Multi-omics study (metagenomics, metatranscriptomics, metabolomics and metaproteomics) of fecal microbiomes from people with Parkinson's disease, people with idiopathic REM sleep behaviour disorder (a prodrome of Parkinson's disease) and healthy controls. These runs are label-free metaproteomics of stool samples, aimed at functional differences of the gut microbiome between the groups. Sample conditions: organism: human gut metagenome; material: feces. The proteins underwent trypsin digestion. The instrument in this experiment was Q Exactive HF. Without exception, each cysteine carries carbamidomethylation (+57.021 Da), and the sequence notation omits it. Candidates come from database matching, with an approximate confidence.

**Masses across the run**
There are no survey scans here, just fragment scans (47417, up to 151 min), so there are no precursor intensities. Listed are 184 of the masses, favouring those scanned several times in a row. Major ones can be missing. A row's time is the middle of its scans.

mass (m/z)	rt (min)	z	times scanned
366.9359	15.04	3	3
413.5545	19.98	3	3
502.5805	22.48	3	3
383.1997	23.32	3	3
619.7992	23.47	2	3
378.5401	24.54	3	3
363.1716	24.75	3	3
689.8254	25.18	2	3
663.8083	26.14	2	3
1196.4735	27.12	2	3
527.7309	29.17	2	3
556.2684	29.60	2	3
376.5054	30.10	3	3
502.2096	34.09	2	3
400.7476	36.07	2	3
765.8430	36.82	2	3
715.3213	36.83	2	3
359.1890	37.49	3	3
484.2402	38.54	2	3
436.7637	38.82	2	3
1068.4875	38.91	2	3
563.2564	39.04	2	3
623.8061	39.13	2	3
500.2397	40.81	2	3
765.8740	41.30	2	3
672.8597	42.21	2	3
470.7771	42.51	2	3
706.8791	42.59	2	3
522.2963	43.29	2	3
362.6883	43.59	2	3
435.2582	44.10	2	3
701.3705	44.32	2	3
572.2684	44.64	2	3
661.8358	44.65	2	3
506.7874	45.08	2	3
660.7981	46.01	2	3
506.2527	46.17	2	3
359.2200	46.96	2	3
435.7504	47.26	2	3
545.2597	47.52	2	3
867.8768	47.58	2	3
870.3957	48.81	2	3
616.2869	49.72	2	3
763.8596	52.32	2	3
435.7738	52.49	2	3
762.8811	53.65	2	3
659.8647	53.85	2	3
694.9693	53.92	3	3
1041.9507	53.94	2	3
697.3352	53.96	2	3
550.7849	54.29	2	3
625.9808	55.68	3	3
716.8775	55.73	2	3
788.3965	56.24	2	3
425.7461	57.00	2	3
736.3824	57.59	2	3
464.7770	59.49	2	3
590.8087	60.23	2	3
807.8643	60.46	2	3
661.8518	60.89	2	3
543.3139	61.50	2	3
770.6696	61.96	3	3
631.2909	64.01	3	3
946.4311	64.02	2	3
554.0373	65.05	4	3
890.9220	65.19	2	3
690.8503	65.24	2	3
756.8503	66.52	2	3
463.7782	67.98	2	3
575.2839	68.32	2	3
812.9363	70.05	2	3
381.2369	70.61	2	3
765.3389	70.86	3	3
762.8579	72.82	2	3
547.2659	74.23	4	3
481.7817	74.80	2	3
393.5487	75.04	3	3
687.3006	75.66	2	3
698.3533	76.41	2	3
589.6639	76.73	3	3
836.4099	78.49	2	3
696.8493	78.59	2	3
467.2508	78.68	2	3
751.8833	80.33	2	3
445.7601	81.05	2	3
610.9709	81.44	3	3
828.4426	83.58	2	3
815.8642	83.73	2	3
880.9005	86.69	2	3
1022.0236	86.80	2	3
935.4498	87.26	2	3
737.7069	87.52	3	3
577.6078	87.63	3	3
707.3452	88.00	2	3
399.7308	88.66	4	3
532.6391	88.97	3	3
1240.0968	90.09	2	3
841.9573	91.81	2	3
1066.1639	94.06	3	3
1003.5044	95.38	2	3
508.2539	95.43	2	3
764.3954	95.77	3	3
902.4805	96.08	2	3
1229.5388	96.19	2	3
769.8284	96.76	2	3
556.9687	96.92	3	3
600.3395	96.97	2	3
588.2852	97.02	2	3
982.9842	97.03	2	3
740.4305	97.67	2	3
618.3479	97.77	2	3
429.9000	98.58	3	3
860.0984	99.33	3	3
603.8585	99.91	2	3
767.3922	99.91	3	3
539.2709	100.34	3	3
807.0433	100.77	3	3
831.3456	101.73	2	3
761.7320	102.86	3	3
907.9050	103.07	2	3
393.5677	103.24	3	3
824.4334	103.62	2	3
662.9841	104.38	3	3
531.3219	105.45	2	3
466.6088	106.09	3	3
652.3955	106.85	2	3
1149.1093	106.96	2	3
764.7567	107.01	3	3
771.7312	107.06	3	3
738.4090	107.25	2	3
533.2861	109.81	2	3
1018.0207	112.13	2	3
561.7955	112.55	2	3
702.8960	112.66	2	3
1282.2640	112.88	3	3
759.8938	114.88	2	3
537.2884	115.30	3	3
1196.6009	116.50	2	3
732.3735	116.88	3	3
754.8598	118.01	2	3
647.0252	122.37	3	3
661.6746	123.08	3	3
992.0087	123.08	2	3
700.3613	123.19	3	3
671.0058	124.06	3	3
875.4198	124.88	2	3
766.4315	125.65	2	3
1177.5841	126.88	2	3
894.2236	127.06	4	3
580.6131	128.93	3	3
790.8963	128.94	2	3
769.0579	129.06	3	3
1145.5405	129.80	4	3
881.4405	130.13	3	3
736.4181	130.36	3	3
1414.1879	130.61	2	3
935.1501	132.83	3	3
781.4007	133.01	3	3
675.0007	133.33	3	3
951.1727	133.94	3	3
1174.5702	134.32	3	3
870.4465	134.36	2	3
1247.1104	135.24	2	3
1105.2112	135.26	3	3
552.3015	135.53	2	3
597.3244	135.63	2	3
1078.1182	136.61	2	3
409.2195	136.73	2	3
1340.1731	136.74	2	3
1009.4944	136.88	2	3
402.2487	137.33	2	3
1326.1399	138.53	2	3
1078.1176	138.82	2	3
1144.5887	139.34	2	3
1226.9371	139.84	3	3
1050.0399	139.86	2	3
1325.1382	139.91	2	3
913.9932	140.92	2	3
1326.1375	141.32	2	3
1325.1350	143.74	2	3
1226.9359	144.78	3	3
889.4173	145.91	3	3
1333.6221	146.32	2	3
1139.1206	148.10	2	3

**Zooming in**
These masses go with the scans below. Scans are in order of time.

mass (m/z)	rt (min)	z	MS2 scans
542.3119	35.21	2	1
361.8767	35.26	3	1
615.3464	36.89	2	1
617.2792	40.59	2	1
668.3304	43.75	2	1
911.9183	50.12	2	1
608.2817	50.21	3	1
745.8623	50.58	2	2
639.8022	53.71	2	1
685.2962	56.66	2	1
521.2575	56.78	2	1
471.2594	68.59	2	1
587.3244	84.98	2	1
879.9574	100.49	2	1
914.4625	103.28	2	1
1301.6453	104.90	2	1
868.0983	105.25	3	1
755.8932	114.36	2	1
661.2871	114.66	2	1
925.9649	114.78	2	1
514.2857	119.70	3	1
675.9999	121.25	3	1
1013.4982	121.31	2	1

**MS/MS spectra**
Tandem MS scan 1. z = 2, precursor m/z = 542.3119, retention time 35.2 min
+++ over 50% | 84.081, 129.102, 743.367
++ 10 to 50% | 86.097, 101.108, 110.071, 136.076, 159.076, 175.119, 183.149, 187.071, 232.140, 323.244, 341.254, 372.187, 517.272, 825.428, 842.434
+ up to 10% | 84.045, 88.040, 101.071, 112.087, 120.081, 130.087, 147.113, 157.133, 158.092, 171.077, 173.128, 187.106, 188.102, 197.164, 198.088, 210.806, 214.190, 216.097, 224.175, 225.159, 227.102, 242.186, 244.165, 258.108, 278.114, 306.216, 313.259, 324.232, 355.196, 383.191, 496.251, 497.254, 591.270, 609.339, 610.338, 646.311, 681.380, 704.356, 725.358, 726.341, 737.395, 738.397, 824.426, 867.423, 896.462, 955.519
Annotated peaks: 175.119 -> y_1, 232.140 -> y_2, 517.272 -> y_5, 646.311 -> y_6, 743.367 -> y_7, 372.187 -> y_7++, 842.434 -> y_8, 955.519 -> y_9, 242.186 -> b_2, 341.254 -> b_3, 158.092 -> y_1-NH3, 725.358 -> y_7-H2O, 726.341 -> y_7-NH3, 824.426 -> y_8-H2O, 224.175 -> b_2-H2O, 225.159 -> b_2-NH3, 323.244 -> b_3-H2O, 324.232 -> b_3-NH3, 101.108 -> a_1, 214.190 -> a_2, 313.259 -> a_3, 159.076 -> EG-CO internal, 187.071 -> EG internal, 227.102 -> PE internal, 383.191 -> VPEG internal, 84.045 -> immonium E-H2O, 84.081 -> immonium K-NH3, 86.097 -> immonium L/I, 112.087 -> immonium R-NH3
Possible identities:
#1 KLVPEGVEGR: near certain

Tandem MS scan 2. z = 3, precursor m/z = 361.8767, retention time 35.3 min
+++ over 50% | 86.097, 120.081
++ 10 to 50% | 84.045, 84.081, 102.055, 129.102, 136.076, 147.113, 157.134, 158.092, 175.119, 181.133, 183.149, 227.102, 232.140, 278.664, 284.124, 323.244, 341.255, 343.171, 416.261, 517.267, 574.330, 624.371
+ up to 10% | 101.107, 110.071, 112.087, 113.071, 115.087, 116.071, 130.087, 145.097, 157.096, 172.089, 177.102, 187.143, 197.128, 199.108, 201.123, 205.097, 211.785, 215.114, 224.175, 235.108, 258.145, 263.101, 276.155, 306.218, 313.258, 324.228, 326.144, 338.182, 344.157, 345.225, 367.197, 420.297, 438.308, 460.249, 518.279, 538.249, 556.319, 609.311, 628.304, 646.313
Same neutral mass as scan 1, at another charge and at about the same time. Shared peaks include scan 1's b_3, y_1, y_2, y_5 and y_6.
Annotated peaks: 175.119 -> y_1, 232.140 -> y_2, 460.249 -> y_4, 517.267 -> y_5, 646.313 -> y_6, 341.255 -> b_3, 438.308 -> b_4, 624.371 -> b_6, 158.092 -> y_1-NH3, 215.114 -> y_2-NH3, 343.171 -> y_3-H2O, 344.157 -> y_3-NH3, 172.089 -> y_3-H2O++, 628.304 -> y_6-H2O, 224.175 -> b_2-H2O, 323.244 -> b_3-H2O, 324.228 -> b_3-NH3, 420.297 -> b_4-H2O, 101.107 -> a_1, 313.258 -> a_3, 284.124 -> PEG internal, 84.045 -> immonium E-H2O, 84.081 -> immonium K-NH3, 86.097 -> immonium L/I, 102.055 -> immonium E, 112.087 -> immonium R-NH3
Possible identities:
#1 KLVPEGVEGR: near certain

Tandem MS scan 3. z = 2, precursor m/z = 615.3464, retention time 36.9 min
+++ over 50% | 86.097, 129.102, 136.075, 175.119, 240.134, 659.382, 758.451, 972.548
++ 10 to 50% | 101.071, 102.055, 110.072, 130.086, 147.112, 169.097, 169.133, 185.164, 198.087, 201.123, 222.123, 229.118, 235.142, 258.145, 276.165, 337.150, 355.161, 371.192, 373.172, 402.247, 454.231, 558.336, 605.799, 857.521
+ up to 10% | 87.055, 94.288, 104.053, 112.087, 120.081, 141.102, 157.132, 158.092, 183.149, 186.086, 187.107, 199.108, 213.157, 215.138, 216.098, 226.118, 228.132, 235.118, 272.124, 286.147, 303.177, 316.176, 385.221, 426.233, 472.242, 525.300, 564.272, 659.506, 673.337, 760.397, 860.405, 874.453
Annotated peaks: 175.119 -> y_1, 303.177 -> y_2, 402.247 -> y_3, 558.336 -> y_5, 659.382 -> y_6, 758.451 -> y_7, 857.521 -> y_8, 972.548 -> y_9, 258.145 -> b_2, 373.172 -> b_3, 472.242 -> b_4, 158.092 -> y_1-NH3, 385.221 -> y_3-NH3, 240.134 -> b_2-H2O, 355.161 -> b_3-H2O, 454.231 -> b_4-H2O, 102.055 -> a_1, 201.123 -> VT internal, 228.132 -> VQ internal, 101.071 -> immonium Q, 112.087 -> immonium R-NH3
Possible identities:
#1 EKDVVTGVVQR: near certain

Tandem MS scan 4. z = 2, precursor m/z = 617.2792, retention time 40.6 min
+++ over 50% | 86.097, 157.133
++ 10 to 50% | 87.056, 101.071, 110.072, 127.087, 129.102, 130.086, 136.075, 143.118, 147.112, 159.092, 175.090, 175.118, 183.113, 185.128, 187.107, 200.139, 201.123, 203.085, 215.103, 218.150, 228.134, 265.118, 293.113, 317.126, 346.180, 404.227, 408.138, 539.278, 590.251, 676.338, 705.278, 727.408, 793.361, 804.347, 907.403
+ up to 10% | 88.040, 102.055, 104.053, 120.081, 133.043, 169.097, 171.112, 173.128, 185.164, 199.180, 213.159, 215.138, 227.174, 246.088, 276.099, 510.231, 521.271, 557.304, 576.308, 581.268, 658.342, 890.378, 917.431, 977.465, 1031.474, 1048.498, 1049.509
Annotated peaks: 175.118 -> y_1, 346.180 -> y_3, 590.251 -> y_5, 705.278 -> y_6, 804.347 -> y_7, 917.431 -> y_8, 1031.474 -> y_9, 203.085 -> b_2, 317.126 -> b_3, 175.090 -> a_2, 86.097 -> immonium L/I, 87.056 -> immonium N, 88.040 -> immonium D, 102.055 -> immonium E, 104.053 -> immonium M
Possible identities:
#1 AMNIVDEDGNR: near certain

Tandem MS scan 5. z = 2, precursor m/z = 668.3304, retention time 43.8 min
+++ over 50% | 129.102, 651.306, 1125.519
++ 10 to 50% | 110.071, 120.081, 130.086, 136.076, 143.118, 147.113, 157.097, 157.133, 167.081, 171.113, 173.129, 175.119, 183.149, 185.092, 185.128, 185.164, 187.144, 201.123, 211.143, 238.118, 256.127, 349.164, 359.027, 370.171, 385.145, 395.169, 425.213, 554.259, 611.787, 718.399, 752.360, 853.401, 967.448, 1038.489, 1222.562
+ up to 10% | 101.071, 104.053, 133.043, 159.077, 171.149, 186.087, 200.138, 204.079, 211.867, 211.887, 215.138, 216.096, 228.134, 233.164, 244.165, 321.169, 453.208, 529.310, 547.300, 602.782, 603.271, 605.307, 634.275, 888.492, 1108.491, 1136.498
Annotated peaks: 175.119 -> y_1, 425.213 -> y_3, 554.259 -> y_4, 651.306 -> y_5, 752.360 -> y_6, 853.401 -> y_7, 967.448 -> y_8, 1038.489 -> y_9, 1125.519 -> y_10, 1222.562 -> y_11, 611.787 -> y_11++, 211.143 -> b_2, 634.275 -> y_5-NH3, 1108.491 -> y_10-NH3, 602.782 -> y_11-H2O++, 603.271 -> y_11-NH3++, 183.149 -> a_2, 157.097 -> PS-CO internal, 159.077 -> SA internal, 167.081 -> PS-H2O internal, 185.092 -> PS internal, 186.087 -> AN internal, 216.096 -> NT internal, 238.118 -> PSA-H2O internal, 256.127 -> PSA internal, 370.171 -> PSAN internal, 136.076 -> immonium Y
Possible identities:
#1 IPSANTTPESYR: near certain

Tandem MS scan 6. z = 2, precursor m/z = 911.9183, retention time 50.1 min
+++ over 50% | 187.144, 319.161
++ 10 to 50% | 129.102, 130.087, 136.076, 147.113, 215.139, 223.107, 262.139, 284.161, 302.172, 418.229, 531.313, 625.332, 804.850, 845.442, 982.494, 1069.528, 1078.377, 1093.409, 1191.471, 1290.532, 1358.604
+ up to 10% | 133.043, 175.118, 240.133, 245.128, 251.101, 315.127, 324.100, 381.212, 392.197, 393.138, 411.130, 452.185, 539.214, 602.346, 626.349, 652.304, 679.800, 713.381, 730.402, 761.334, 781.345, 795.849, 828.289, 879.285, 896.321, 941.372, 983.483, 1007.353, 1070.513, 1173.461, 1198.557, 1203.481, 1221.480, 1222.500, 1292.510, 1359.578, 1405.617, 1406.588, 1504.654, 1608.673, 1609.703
Annotated peaks: 147.113 -> y_1, 262.139 -> y_2, 319.161 -> y_3, 418.229 -> y_4, 531.313 -> y_5, 602.346 -> y_6, 730.402 -> y_7, 845.442 -> y_8, 982.494 -> y_9, 1069.528 -> y_10, 1198.557 -> y_11, 1358.604 -> y_12, 679.800 -> y_12++, 761.334 -> y_13++, 1608.673 -> y_14, 804.850 -> y_14++, 215.139 -> b_2, 302.172 -> b_3, 1093.409 -> b_9, 1221.480 -> b_10, 1292.510 -> b_11, 1405.617 -> b_12, 1504.654 -> b_13, 781.345 -> b_14++, 129.102 -> y_1-H2O, 130.087 -> y_1-NH3, 713.381 -> y_7-NH3, 795.849 -> y_14-H2O++, 284.161 -> b_3-H2O, 1203.481 -> b_10-H2O, 187.144 -> a_2, 223.107 -> SY-CO internal, 251.101 -> SY internal, 315.127 -> DQA internal, 324.100 -> YC internal, 411.130 -> SYC internal, 452.185 -> HDQA internal, 133.043 -> immonium C(cam), 136.076 -> immonium Y
Possible identities:
#1 TISYCESHDQALVGDK: near certain

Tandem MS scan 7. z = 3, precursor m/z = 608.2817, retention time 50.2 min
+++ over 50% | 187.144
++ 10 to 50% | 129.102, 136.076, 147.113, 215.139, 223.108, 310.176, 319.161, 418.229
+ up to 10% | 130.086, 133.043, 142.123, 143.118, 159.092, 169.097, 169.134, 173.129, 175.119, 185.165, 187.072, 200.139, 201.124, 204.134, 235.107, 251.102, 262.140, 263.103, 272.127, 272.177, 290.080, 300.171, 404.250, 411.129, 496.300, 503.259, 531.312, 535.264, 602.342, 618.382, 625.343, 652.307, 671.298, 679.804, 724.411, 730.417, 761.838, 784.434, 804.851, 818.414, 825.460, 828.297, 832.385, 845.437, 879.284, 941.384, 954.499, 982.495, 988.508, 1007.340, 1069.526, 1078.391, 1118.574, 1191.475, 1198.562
Same neutral mass as scan 6, in a different charge state and at about the same time. Shared peaks include that scan's y_4, y_5, y_8, y_9, y_10, y_11, y_12++ and y_14++.
Annotated peaks: 147.113 -> y_1, 262.140 -> y_2, 319.161 -> y_3, 418.229 -> y_4, 531.312 -> y_5, 845.437 -> y_8, 982.495 -> y_9, 1069.526 -> y_10, 535.264 -> y_10++, 1198.562 -> y_11, 679.804 -> y_12++, 804.851 -> y_14++, 215.139 -> b_2, 129.102 -> y_1-H2O, 130.086 -> y_1-NH3, 187.144 -> a_2, 173.129 -> IS-CO internal, 201.124 -> IS internal, 223.108 -> SY-CO internal, 251.102 -> SY internal, 290.080 -> CE internal, 133.043 -> immonium C(cam), 136.076 -> immonium Y
Possible identities:
#1 TISYCESHDQALVGDK: near certain

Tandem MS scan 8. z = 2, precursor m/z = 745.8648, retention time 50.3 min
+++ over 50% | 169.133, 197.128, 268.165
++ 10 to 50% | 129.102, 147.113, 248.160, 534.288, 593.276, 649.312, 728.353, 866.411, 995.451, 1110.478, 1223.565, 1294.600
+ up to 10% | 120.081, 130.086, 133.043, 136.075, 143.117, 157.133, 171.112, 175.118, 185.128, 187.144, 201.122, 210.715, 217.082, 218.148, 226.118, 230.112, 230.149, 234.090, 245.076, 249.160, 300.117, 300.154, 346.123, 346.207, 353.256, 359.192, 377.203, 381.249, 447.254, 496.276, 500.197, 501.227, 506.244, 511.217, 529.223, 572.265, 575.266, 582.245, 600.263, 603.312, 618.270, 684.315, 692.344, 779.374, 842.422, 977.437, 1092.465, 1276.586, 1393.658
Annotated peaks: 147.113 -> y_1, 248.160 -> y_2, 377.203 -> y_3, 506.244 -> y_4, 593.276 -> y_5, 692.344 -> y_6, 779.374 -> y_7, 866.411 -> y_8, 995.451 -> y_9, 1110.478 -> y_10, 1223.565 -> y_11, 1294.600 -> y_12, 1393.658 -> y_13, 197.128 -> b_2, 268.165 -> b_3, 381.249 -> b_4, 496.276 -> b_5, 129.102 -> y_1-H2O, 130.086 -> y_1-NH3, 230.149 -> y_2-H2O, 359.192 -> y_3-H2O, 575.266 -> y_5-H2O, 977.437 -> y_9-H2O, 1092.465 -> y_10-H2O, 1276.586 -> y_12-H2O, 169.133 -> a_2, 353.256 -> a_4, 143.117 -> VA-CO internal, 157.133 -> AL-CO internal, 171.112 -> VA internal, 185.128 -> AL internal, 217.082 -> ES internal, 245.076 -> DE internal, 300.154 -> ALD internal, 346.123 -> SEE internal
Possible identities:
#1 PVALDESSVSEETK: near certain

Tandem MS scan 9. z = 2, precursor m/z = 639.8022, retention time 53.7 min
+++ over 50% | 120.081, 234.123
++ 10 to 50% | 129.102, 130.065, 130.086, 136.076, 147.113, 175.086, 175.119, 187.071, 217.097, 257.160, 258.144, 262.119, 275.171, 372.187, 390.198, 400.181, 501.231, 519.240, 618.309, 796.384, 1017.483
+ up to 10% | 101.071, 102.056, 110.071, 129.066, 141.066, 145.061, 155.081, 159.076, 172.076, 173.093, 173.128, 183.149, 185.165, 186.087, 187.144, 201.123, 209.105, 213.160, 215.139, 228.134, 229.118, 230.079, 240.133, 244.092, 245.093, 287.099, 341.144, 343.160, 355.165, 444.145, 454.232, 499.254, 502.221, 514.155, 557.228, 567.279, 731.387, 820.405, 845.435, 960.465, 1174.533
Annotated peaks: 147.113 -> y_1, 275.171 -> y_2, 390.198 -> y_3, 519.240 -> y_4, 618.309 -> y_5, 731.387 -> y_6, 845.435 -> y_7, 960.465 -> y_8, 1017.483 -> y_9, 262.119 -> b_2, 129.102 -> y_1-H2O, 130.086 -> y_1-NH3, 257.160 -> y_2-H2O, 258.144 -> y_2-NH3, 372.187 -> y_3-H2O, 501.231 -> y_4-H2O, 245.093 -> b_2-NH3, 234.123 -> a_2, 185.165 -> LV-CO internal, 201.123 -> VE-CO internal, 213.160 -> LV internal, 228.134 -> NL internal, 229.118 -> VE internal, 230.079 -> DN internal, 244.092 -> DQ internal, 287.099 -> GDN internal, 343.160 -> DNL internal, 400.181 -> GDNL internal, 101.071 -> immonium Q, 102.056 -> immonium E, 120.081 -> immonium F
Possible identities:
#1 NFGDNLVEDQK: near certain

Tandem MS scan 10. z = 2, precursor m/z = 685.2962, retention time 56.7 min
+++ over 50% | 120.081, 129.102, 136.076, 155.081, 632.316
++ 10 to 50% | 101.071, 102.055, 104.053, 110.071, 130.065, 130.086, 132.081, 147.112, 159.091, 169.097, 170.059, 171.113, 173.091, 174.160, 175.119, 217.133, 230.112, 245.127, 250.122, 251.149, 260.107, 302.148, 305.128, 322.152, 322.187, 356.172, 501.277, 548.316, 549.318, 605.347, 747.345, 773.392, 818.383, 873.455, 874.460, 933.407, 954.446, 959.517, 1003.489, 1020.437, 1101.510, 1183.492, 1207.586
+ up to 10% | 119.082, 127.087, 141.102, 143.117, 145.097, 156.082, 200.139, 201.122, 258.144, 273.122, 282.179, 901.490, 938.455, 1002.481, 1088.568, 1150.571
Annotated peaks: 175.119 -> y_1, 501.277 -> y_5, 632.316 -> y_6, 747.345 -> y_7, 818.383 -> y_8, 933.407 -> y_9, 1020.437 -> y_10, 1183.492 -> y_11, 322.152 -> a_2, 230.112 -> ASA internal, 104.053 -> immonium M, 136.076 -> immonium Y, 159.091 -> immonium W
Possible identities:
#1 WYSDADMPASAR: near certain

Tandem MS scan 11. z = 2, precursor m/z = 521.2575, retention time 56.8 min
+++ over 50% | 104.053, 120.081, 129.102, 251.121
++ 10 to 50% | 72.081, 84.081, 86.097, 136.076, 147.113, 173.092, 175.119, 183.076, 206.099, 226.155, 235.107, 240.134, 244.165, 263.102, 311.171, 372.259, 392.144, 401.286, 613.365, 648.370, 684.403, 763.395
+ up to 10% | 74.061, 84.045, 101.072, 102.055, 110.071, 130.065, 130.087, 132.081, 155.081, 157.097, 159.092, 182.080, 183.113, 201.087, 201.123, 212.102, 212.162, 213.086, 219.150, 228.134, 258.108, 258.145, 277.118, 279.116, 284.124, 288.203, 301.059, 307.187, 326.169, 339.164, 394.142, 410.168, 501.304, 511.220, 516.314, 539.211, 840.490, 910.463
Annotated peaks: 147.113 -> y_1, 244.165 -> y_2, 372.259 -> y_3, 501.304 -> y_4, 648.370 -> y_5, 763.395 -> y_6, 910.463 -> y_7, 279.116 -> b_2, 394.142 -> b_3, 129.102 -> y_1-H2O, 130.087 -> y_1-NH3, 226.155 -> y_2-H2O, 251.121 -> a_2, 392.144 -> DFE internal, 410.168 -> FDF internal, 539.211 -> FDFE internal, 84.045 -> immonium E-H2O, 84.081 -> immonium K-NH3, 102.055 -> immonium E, 104.053 -> immonium M, 120.081 -> immonium F
Possible identities:
#1 MFDFEKPK: near certain

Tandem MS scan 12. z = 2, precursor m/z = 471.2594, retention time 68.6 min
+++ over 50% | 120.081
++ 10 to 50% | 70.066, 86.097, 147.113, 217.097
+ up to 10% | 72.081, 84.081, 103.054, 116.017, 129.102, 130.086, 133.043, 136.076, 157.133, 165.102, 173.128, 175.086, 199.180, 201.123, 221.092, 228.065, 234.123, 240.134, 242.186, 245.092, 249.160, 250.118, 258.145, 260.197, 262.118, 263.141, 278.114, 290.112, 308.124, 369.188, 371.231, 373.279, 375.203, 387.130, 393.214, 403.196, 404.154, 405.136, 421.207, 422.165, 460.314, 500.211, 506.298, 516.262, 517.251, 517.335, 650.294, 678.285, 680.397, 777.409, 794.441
Annotated peaks: 147.113 -> y_1, 260.197 -> y_2, 373.279 -> y_3, 460.314 -> y_4, 517.335 -> y_5, 680.397 -> y_6, 794.441 -> y_7, 262.118 -> b_2, 129.102 -> y_1-H2O, 130.086 -> y_1-NH3, 242.186 -> y_2-H2O, 777.409 -> y_7-NH3, 245.092 -> b_2-NH3, 234.123 -> a_2, 173.128 -> SI-CO internal, 201.123 -> SI internal, 221.092 -> YG internal, 240.134 -> GSI-H2O internal, 250.118 -> NY-CO internal, 258.145 -> GSI internal, 278.114 -> NY internal, 290.112 -> YGS-H2O internal, 308.124 -> YGS internal, 371.231 -> GSII internal, 421.207 -> YGSI internal, 422.165 -> NYGS internal, 84.081 -> immonium K-NH3, 86.097 -> immonium L/I, 120.081 -> immonium F, 136.076 -> immonium Y
Possible identities:
#1 FNYGSIIK: near certain

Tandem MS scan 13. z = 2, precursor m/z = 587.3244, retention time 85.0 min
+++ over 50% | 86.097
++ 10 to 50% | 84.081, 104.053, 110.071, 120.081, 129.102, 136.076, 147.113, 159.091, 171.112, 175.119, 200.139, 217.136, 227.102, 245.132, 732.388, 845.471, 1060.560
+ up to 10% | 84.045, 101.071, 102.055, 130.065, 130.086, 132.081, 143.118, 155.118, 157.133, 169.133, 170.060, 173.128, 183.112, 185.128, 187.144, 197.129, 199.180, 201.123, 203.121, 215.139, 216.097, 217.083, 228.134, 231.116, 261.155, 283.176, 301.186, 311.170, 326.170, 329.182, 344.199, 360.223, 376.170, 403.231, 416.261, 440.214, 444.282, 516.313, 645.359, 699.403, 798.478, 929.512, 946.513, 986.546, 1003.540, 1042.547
Annotated peaks: 175.119 -> y_1, 403.231 -> y_3, 516.313 -> y_4, 645.359 -> y_5, 732.388 -> y_6, 845.471 -> y_7, 946.513 -> y_8, 1003.540 -> y_9, 1060.560 -> y_10, 171.112 -> b_2, 228.134 -> b_3, 329.182 -> b_4, 1042.547 -> y_10-H2O, 311.170 -> b_4-H2O, 143.118 -> a_2, 200.139 -> a_3, 301.186 -> a_4, 216.097 -> GGT internal, 84.045 -> immonium E-H2O, 86.097 -> immonium L/I, 102.055 -> immonium E
Possible identities:
#1 LGGTLSELIDR: very likely

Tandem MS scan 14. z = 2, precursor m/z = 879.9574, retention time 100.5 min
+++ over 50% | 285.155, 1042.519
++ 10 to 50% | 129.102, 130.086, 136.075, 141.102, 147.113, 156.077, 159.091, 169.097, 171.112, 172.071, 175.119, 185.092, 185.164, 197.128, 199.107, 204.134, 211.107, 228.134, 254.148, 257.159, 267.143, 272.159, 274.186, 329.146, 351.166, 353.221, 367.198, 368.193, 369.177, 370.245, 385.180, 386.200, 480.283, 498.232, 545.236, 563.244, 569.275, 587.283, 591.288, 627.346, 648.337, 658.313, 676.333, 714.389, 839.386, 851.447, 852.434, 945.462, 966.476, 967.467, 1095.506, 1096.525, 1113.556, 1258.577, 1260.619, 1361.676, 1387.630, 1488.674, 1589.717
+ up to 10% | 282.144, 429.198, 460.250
Annotated peaks: 147.113 -> y_1, 204.134 -> y_2, 367.198 -> y_3, 480.283 -> y_4, 627.346 -> y_5, 714.389 -> y_6, 945.462 -> y_9, 1042.519 -> y_10, 1113.556 -> y_11, 1260.619 -> y_12, 1361.676 -> y_13, 228.134 -> b_2, 285.155 -> b_3, 129.102 -> y_1-H2O, 130.086 -> y_1-NH3, 1096.525 -> y_11-NH3, 211.107 -> b_2-NH3, 267.143 -> b_3-H2O, 257.159 -> a_3, 141.102 -> AP-CO internal, 169.097 -> AP internal, 171.112 -> GL internal, 172.071 -> NG internal, 185.092 -> PS internal, 254.148 -> GLT-H2O internal, 272.159 -> GLT internal, 329.146 -> PSGS internal, 386.200 -> NGLT internal, 563.244 -> PSGSSF internal, 136.075 -> immonium Y
Possible identities:
#1 INGLTFAPSGSSFLYGK: near certain

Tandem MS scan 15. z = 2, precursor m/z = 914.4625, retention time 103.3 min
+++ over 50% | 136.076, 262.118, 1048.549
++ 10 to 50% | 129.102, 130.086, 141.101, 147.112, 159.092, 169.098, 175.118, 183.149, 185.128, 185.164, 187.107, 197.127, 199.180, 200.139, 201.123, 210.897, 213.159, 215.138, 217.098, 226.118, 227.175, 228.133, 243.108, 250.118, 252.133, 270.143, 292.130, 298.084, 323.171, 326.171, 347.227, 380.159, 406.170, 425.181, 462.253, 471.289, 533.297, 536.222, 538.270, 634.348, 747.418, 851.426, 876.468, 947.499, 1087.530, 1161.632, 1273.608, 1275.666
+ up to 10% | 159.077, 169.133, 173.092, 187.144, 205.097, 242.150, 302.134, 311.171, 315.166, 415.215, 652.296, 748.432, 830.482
Annotated peaks: 147.112 -> y_1, 347.227 -> y_3, 462.253 -> y_4, 533.297 -> y_5, 634.348 -> y_6, 876.468 -> y_8, 947.499 -> y_9, 1048.549 -> y_10, 1161.632 -> y_11, 1275.666 -> y_12, 262.118 -> b_2, 425.181 -> b_3, 129.102 -> y_1-H2O, 130.086 -> y_1-NH3, 406.170 -> NYQ internal, 415.215 -> TAE[+14.0157]V internal, 136.076 -> immonium Y
Possible identities:
#1 FNYQNITAE[+14.0157]VTADTVK: toss-up

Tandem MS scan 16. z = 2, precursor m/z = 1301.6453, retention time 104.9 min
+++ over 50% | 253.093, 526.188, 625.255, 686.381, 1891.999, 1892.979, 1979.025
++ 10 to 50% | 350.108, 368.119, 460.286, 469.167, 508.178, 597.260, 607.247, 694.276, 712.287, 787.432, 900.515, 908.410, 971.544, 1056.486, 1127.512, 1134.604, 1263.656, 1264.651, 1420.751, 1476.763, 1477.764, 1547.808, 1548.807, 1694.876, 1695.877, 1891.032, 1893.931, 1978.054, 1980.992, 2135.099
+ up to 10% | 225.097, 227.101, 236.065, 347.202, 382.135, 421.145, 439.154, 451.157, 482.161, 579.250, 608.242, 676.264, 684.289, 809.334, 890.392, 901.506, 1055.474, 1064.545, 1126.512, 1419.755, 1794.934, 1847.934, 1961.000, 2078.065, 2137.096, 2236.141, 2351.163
Annotated peaks: 347.202 -> y_3, 460.286 -> y_4, 686.381 -> y_6, 787.432 -> y_7, 900.515 -> y_8, 971.544 -> y_9, 1134.604 -> y_10, 1263.656 -> y_11, 1419.755 -> y_13, 1476.763 -> y_14, 1547.808 -> y_15, 1694.876 -> y_16, 253.093 -> b_2, 368.119 -> b_3, 469.167 -> b_4, 526.188 -> b_5, 625.255 -> b_6, 712.287 -> b_7, 809.334 -> b_8, 908.410 -> b_9, 1055.474 -> b_10, 1126.512 -> b_11, 1961.000 -> y_19-NH3, 350.108 -> b_3-H2O, 451.157 -> b_4-H2O, 508.178 -> b_5-H2O, 607.247 -> b_6-H2O, 694.276 -> b_7-H2O, 890.392 -> b_9-H2O, 225.097 -> a_2, 597.260 -> a_6, 684.289 -> a_7, 227.101 -> PE internal, 1056.486 -> b_10 isotope, 1127.512 -> b_11 isotope, 1264.651 -> y_11 isotope, 1420.751 -> y_13 isotope, 1477.764 -> y_14 isotope, 1695.877 -> y_16 isotope
Possible identities:
#1 DHDTGVSPVFAGGVEYAITPEIATR: near certain

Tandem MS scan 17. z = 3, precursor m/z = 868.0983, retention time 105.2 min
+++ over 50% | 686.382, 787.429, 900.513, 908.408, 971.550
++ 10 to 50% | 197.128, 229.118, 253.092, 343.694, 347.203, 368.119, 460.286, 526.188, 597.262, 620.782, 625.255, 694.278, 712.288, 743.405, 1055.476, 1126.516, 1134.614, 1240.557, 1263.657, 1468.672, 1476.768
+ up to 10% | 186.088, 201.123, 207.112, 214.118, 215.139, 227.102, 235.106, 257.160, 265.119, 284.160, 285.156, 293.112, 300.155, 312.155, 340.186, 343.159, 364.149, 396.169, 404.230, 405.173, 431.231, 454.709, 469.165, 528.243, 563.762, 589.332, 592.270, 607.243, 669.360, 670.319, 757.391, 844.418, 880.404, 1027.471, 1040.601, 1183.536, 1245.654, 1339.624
Same neutral mass as scan 16, at another charge and at about the same time. Shared peaks include scan 16's y_4, y_6, y_7, y_8, y_9, y_10, y_11 and y_14.
Annotated peaks: 347.203 -> y_3, 460.286 -> y_4, 589.332 -> y_5, 686.382 -> y_6, 343.694 -> y_6++, 787.429 -> y_7, 900.513 -> y_8, 971.550 -> y_9, 1134.614 -> y_10, 1263.657 -> y_11, 1476.768 -> y_14, 253.092 -> b_2, 368.119 -> b_3, 469.165 -> b_4, 526.188 -> b_5, 625.255 -> b_6, 712.288 -> b_7, 405.173 -> b_8++, 908.408 -> b_9, 454.709 -> b_9++, 1055.476 -> b_10, 528.243 -> b_10++, 1126.516 -> b_11, 563.762 -> b_11++, 1183.536 -> b_12, 592.270 -> b_12++, 1240.557 -> b_13, 620.782 -> b_13++, 1339.624 -> b_14, 670.319 -> b_14++, 1468.672 -> b_15, 669.360 -> y_6-NH3, 1245.654 -> y_11-H2O, 607.243 -> b_6-H2O, 694.278 -> b_7-H2O, 396.169 -> b_8-H2O++, 597.262 -> a_6, 186.088 -> AGG internal, 197.128 -> PV internal, 201.123 -> VE-CO internal, 207.112 -> YA-CO internal, 214.118 -> GGV internal, 215.139 -> IT internal, 227.102 -> PE internal, 229.118 -> VE internal, 235.106 -> YA internal, 265.119 -> EY-CO internal, 284.160 -> VSP internal, 285.156 -> AGGV internal, 293.112 -> EY internal, 340.186 -> PEI internal, 343.159 -> GGVE internal, 364.149 -> EYA internal, 431.231 -> SPVF internal
Possible identities:
#1 DHDTGVSPVFAGGVEYAITPEIATR: near certain

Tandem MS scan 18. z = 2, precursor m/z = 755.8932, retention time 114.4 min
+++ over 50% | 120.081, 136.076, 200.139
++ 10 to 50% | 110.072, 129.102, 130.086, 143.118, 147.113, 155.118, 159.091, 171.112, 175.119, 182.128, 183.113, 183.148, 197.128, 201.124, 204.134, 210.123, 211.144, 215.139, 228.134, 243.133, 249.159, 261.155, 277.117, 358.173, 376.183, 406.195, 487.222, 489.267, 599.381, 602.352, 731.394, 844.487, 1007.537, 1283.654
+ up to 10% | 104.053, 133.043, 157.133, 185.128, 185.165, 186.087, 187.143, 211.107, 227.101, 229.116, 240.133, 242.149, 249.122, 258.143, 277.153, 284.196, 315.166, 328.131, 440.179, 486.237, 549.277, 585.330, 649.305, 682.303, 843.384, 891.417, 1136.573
Annotated peaks: 147.113 -> y_1, 204.134 -> y_2, 261.155 -> y_3, 376.183 -> y_4, 489.267 -> y_5, 602.352 -> y_6, 731.394 -> y_7, 1007.537 -> y_9, 1283.654 -> y_11, 228.134 -> b_2, 129.102 -> y_1-H2O, 130.086 -> y_1-NH3, 585.330 -> y_6-NH3, 210.123 -> b_2-H2O, 211.107 -> b_2-NH3, 358.173 -> b_3-NH3, 486.237 -> b_4-H2O, 487.222 -> b_4-NH3, 649.305 -> b_5-H2O, 891.417 -> b_7-H2O, 200.139 -> a_2, 201.124 -> LD-CO internal, 215.139 -> LE-CO internal, 229.116 -> LD internal, 243.133 -> LE internal, 249.122 -> FE-CO internal, 249.159 -> YL-CO internal, 277.117 -> FE internal, 277.153 -> YL internal, 406.195 -> EYL internal, 440.179 -> FEY internal, 120.081 -> immonium F, 136.076 -> immonium Y
Possible identities:
#1 QVFEYLELLDGGK: near certain

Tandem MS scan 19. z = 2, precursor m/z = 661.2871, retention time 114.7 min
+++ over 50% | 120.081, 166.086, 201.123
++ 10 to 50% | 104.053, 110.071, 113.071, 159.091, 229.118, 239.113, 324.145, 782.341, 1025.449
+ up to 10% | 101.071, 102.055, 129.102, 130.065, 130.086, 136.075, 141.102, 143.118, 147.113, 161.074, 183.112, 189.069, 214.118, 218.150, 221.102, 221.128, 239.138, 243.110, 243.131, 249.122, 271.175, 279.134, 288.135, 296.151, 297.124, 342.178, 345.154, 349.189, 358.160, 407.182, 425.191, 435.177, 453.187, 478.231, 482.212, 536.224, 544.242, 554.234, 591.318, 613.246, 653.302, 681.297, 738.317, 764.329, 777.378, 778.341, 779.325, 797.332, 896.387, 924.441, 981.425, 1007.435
Annotated peaks: 166.086 -> y_1, 297.124 -> y_2, 778.341 -> y_6, 229.118 -> b_2, 358.160 -> b_3, 544.242 -> b_4, 681.297 -> b_5, 782.341 -> b_6, 1025.449 -> b_8, 764.329 -> b_6-H2O, 1007.435 -> b_8-H2O, 201.123 -> a_2, 653.302 -> a_5, 161.074 -> GM-CO internal, 189.069 -> GM internal, 221.102 -> HT-H2O internal, 239.113 -> HT internal, 288.135 -> TW internal, 296.151 -> WH-CO internal, 324.145 -> WH internal, 345.154 -> TWG internal, 407.182 -> WHT-H2O internal, 425.191 -> WHT internal, 435.177 -> EWH-H2O internal, 453.187 -> EWH internal, 482.212 -> HTWG internal, 554.234 -> EWHT internal, 102.055 -> immonium E, 104.053 -> immonium M, 110.071 -> immonium H, 120.081 -> immonium F, 159.091 -> immonium W
Possible identities:
#1 DLEWHTWGMF: near certain

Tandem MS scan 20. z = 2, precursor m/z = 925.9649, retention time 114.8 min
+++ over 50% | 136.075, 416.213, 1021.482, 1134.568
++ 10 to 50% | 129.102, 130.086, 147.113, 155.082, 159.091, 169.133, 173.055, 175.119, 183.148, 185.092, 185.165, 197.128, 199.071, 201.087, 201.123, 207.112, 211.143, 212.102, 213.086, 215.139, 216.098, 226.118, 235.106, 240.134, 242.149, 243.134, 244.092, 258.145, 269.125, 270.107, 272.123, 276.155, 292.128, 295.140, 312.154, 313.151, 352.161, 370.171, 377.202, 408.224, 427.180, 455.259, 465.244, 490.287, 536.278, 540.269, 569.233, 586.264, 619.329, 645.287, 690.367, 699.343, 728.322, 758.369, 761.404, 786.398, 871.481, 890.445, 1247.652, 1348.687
Annotated peaks: 147.113 -> y_1, 276.155 -> y_2, 377.202 -> y_3, 490.287 -> y_4, 619.329 -> y_5, 690.367 -> y_6, 761.404 -> y_7, 890.445 -> y_8, 1021.482 -> y_9, 1134.568 -> y_10, 1247.652 -> y_11, 235.106 -> b_2, 292.128 -> b_3, 129.102 -> y_1-H2O, 130.086 -> y_1-NH3, 258.145 -> y_2-H2O, 586.264 -> b_6-H2O, 699.343 -> b_7-H2O, 207.112 -> a_2, 155.082 -> GP internal, 197.128 -> TI-H2O internal, 201.087 -> EA internal, 212.102 -> PN internal, 215.139 -> TI internal, 216.098 -> NT internal, 226.118 -> AGP internal, 243.134 -> EL internal, 269.125 -> GPN internal, 272.123 -> EAA internal, 295.140 -> PNT-H2O internal, 313.151 -> PNT internal, 370.171 -> GPNT internal, 136.075 -> immonium Y
Possible identities:
#1 YAGPNTIIMEAAELTEK: near certain

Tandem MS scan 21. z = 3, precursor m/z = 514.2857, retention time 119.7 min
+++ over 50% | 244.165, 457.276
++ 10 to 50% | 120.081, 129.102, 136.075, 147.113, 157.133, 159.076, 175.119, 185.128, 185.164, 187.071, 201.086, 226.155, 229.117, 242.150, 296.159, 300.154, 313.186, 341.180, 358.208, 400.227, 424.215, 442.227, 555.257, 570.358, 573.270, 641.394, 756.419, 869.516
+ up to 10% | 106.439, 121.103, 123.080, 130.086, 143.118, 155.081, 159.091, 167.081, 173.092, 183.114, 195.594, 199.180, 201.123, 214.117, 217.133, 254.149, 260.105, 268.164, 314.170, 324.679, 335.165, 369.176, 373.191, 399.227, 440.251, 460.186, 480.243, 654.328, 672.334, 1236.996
Annotated peaks: 147.113 -> y_1, 244.165 -> y_2, 358.208 -> y_3, 457.276 -> y_4, 570.358 -> y_5, 641.394 -> y_6, 756.419 -> y_7, 869.516 -> y_8, 201.086 -> b_2, 314.170 -> b_3, 442.227 -> b_4, 573.270 -> b_5, 672.334 -> b_6, 129.102 -> y_1-H2O, 130.086 -> y_1-NH3, 226.155 -> y_2-H2O, 341.180 -> y_3-NH3, 440.251 -> y_4-NH3, 296.159 -> b_3-H2O, 424.215 -> b_4-H2O, 555.257 -> b_5-H2O, 654.328 -> b_6-H2O, 173.092 -> a_2, 157.133 -> AI-CO internal, 159.076 -> DA-CO internal, 185.128 -> AI internal, 187.071 -> DA internal, 201.123 -> LD-CO internal, 214.117 -> VN internal, 229.117 -> LD internal, 242.150 -> IQ internal, 260.105 -> QM internal, 300.154 -> LDA internal, 313.186 -> AIQ internal, 373.191 -> IQM internal
Possible identities:
#1 EAIQMVLDALVNPK: near certain

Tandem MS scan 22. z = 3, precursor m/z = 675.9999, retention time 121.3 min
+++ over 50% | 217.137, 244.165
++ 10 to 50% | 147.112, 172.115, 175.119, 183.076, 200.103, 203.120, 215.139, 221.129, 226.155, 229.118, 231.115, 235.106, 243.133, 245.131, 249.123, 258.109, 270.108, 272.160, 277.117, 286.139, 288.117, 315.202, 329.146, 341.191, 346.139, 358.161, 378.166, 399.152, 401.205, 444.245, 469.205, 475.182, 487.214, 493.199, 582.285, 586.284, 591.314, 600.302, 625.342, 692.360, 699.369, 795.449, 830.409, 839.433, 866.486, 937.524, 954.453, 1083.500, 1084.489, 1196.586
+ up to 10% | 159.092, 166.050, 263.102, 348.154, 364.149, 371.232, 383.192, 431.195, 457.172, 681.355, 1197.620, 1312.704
Annotated peaks: 147.112 -> y_1, 244.165 -> y_2, 315.202 -> y_3, 444.245 -> y_4, 591.314 -> y_5, 692.360 -> y_6, 839.433 -> y_7, 954.453 -> y_8, 1083.500 -> y_9, 1196.586 -> y_10, 200.103 -> b_2, 329.146 -> b_3, 487.214 -> b_5, 600.302 -> b_6, 699.369 -> b_7, 830.409 -> b_8, 226.155 -> y_2-H2O, 183.076 -> b_2-NH3, 399.152 -> b_4-NH3, 469.205 -> b_5-H2O, 582.285 -> b_6-H2O, 681.355 -> b_7-H2O, 203.120 -> VM-CO internal, 215.139 -> LE-CO internal, 217.137 -> ML-CO internal, 221.129 -> FT-CO internal, 231.115 -> VM internal, 235.106 -> DF-CO internal, 243.133 -> LE internal, 245.131 -> ML internal, 249.123 -> FT internal, 258.109 -> QE internal, 263.102 -> DF internal, 270.108 -> ESA-H2O internal, 272.160 -> SAI internal, 277.117 -> FE internal, 288.117 -> ESA internal, 346.139 -> DFT-H2O internal, 348.154 -> FEA internal, 358.161 -> LED internal, 364.149 -> DFT internal, 378.166 -> TFE internal, 401.205 -> ESAI internal
Possible identities:
#1 AQESAIVMLEDFTFEAPK: near certain

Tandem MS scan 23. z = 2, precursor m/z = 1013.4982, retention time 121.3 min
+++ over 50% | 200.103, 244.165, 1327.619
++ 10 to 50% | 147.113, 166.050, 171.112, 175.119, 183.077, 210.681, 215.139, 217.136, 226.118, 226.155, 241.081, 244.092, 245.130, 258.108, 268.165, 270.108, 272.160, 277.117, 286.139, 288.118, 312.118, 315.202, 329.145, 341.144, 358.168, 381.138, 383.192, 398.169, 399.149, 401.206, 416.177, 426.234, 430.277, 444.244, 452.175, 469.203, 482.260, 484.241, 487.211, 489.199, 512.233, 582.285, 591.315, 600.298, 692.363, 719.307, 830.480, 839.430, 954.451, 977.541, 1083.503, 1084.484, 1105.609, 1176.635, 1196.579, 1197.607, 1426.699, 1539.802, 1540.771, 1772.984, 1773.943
The same neutral mass as scan 22, in a different charge state and at about the same time. Shared peaks include that scan's y_3, y_4, y_5, y_6, y_7, y_8, y_9 and y_10.
Annotated peaks: 147.113 -> y_1, 244.165 -> y_2, 315.202 -> y_3, 444.244 -> y_4, 591.315 -> y_5, 692.363 -> y_6, 839.430 -> y_7, 954.451 -> y_8, 1083.503 -> y_9, 1196.579 -> y_10, 1327.619 -> y_11, 1426.699 -> y_12, 200.103 -> b_2, 329.145 -> b_3, 416.177 -> b_4, 487.211 -> b_5, 600.298 -> b_6, 226.155 -> y_2-H2O, 426.234 -> y_4-H2O, 183.077 -> b_2-NH3, 312.118 -> b_3-NH3, 398.169 -> b_4-H2O, 399.149 -> b_4-NH3, 469.203 -> b_5-H2O, 582.285 -> b_6-H2O, 217.136 -> ML-CO internal, 245.130 -> ML internal, 258.108 -> QE internal, 270.108 -> ESA-H2O internal, 272.160 -> SAI internal, 277.117 -> FE internal, 288.118 -> ESA internal, 401.206 -> ESAI internal, 489.199 -> MLED internal
Possible identities:
#1 AQESAIVMLEDFTFEAPK: near certain

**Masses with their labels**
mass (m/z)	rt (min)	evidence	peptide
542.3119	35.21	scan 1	KLVPEGVEGR
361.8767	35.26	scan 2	KLVPEGVEGR
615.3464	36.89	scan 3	EKDVVTGVVQR
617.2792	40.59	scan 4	AMNIVDEDGNR
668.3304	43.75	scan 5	IPSANTTPESYR
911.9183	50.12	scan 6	TISYCESHDQALVGDK
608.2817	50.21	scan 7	TISYCESHDQALVGDK
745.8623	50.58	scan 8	PVALDESSVSEETK
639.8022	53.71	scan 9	NFGDNLVEDQK
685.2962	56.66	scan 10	WYSDADMPASAR
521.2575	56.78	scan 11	MFDFEKPK
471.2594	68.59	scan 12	FNYGSIIK
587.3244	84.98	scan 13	LGGTLSELIDR
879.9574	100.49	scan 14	INGLTFAPSGSSFLYGK
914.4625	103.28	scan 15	FNYQNITAE[+14.0157]VTADTVK (uncertain)
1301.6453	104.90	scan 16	DHDTGVSPVFAGGVEYAITPEIATR
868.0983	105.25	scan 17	DHDTGVSPVFAGGVEYAITPEIATR
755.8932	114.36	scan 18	QVFEYLELLDGGK
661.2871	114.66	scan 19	DLEWHTWGMF
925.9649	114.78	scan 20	YAGPNTIIMEAAELTEK
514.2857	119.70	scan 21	EAIQMVLDALVNPK
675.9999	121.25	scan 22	AQESAIVMLEDFTFEAPK
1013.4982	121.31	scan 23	AQESAIVMLEDFTFEAPK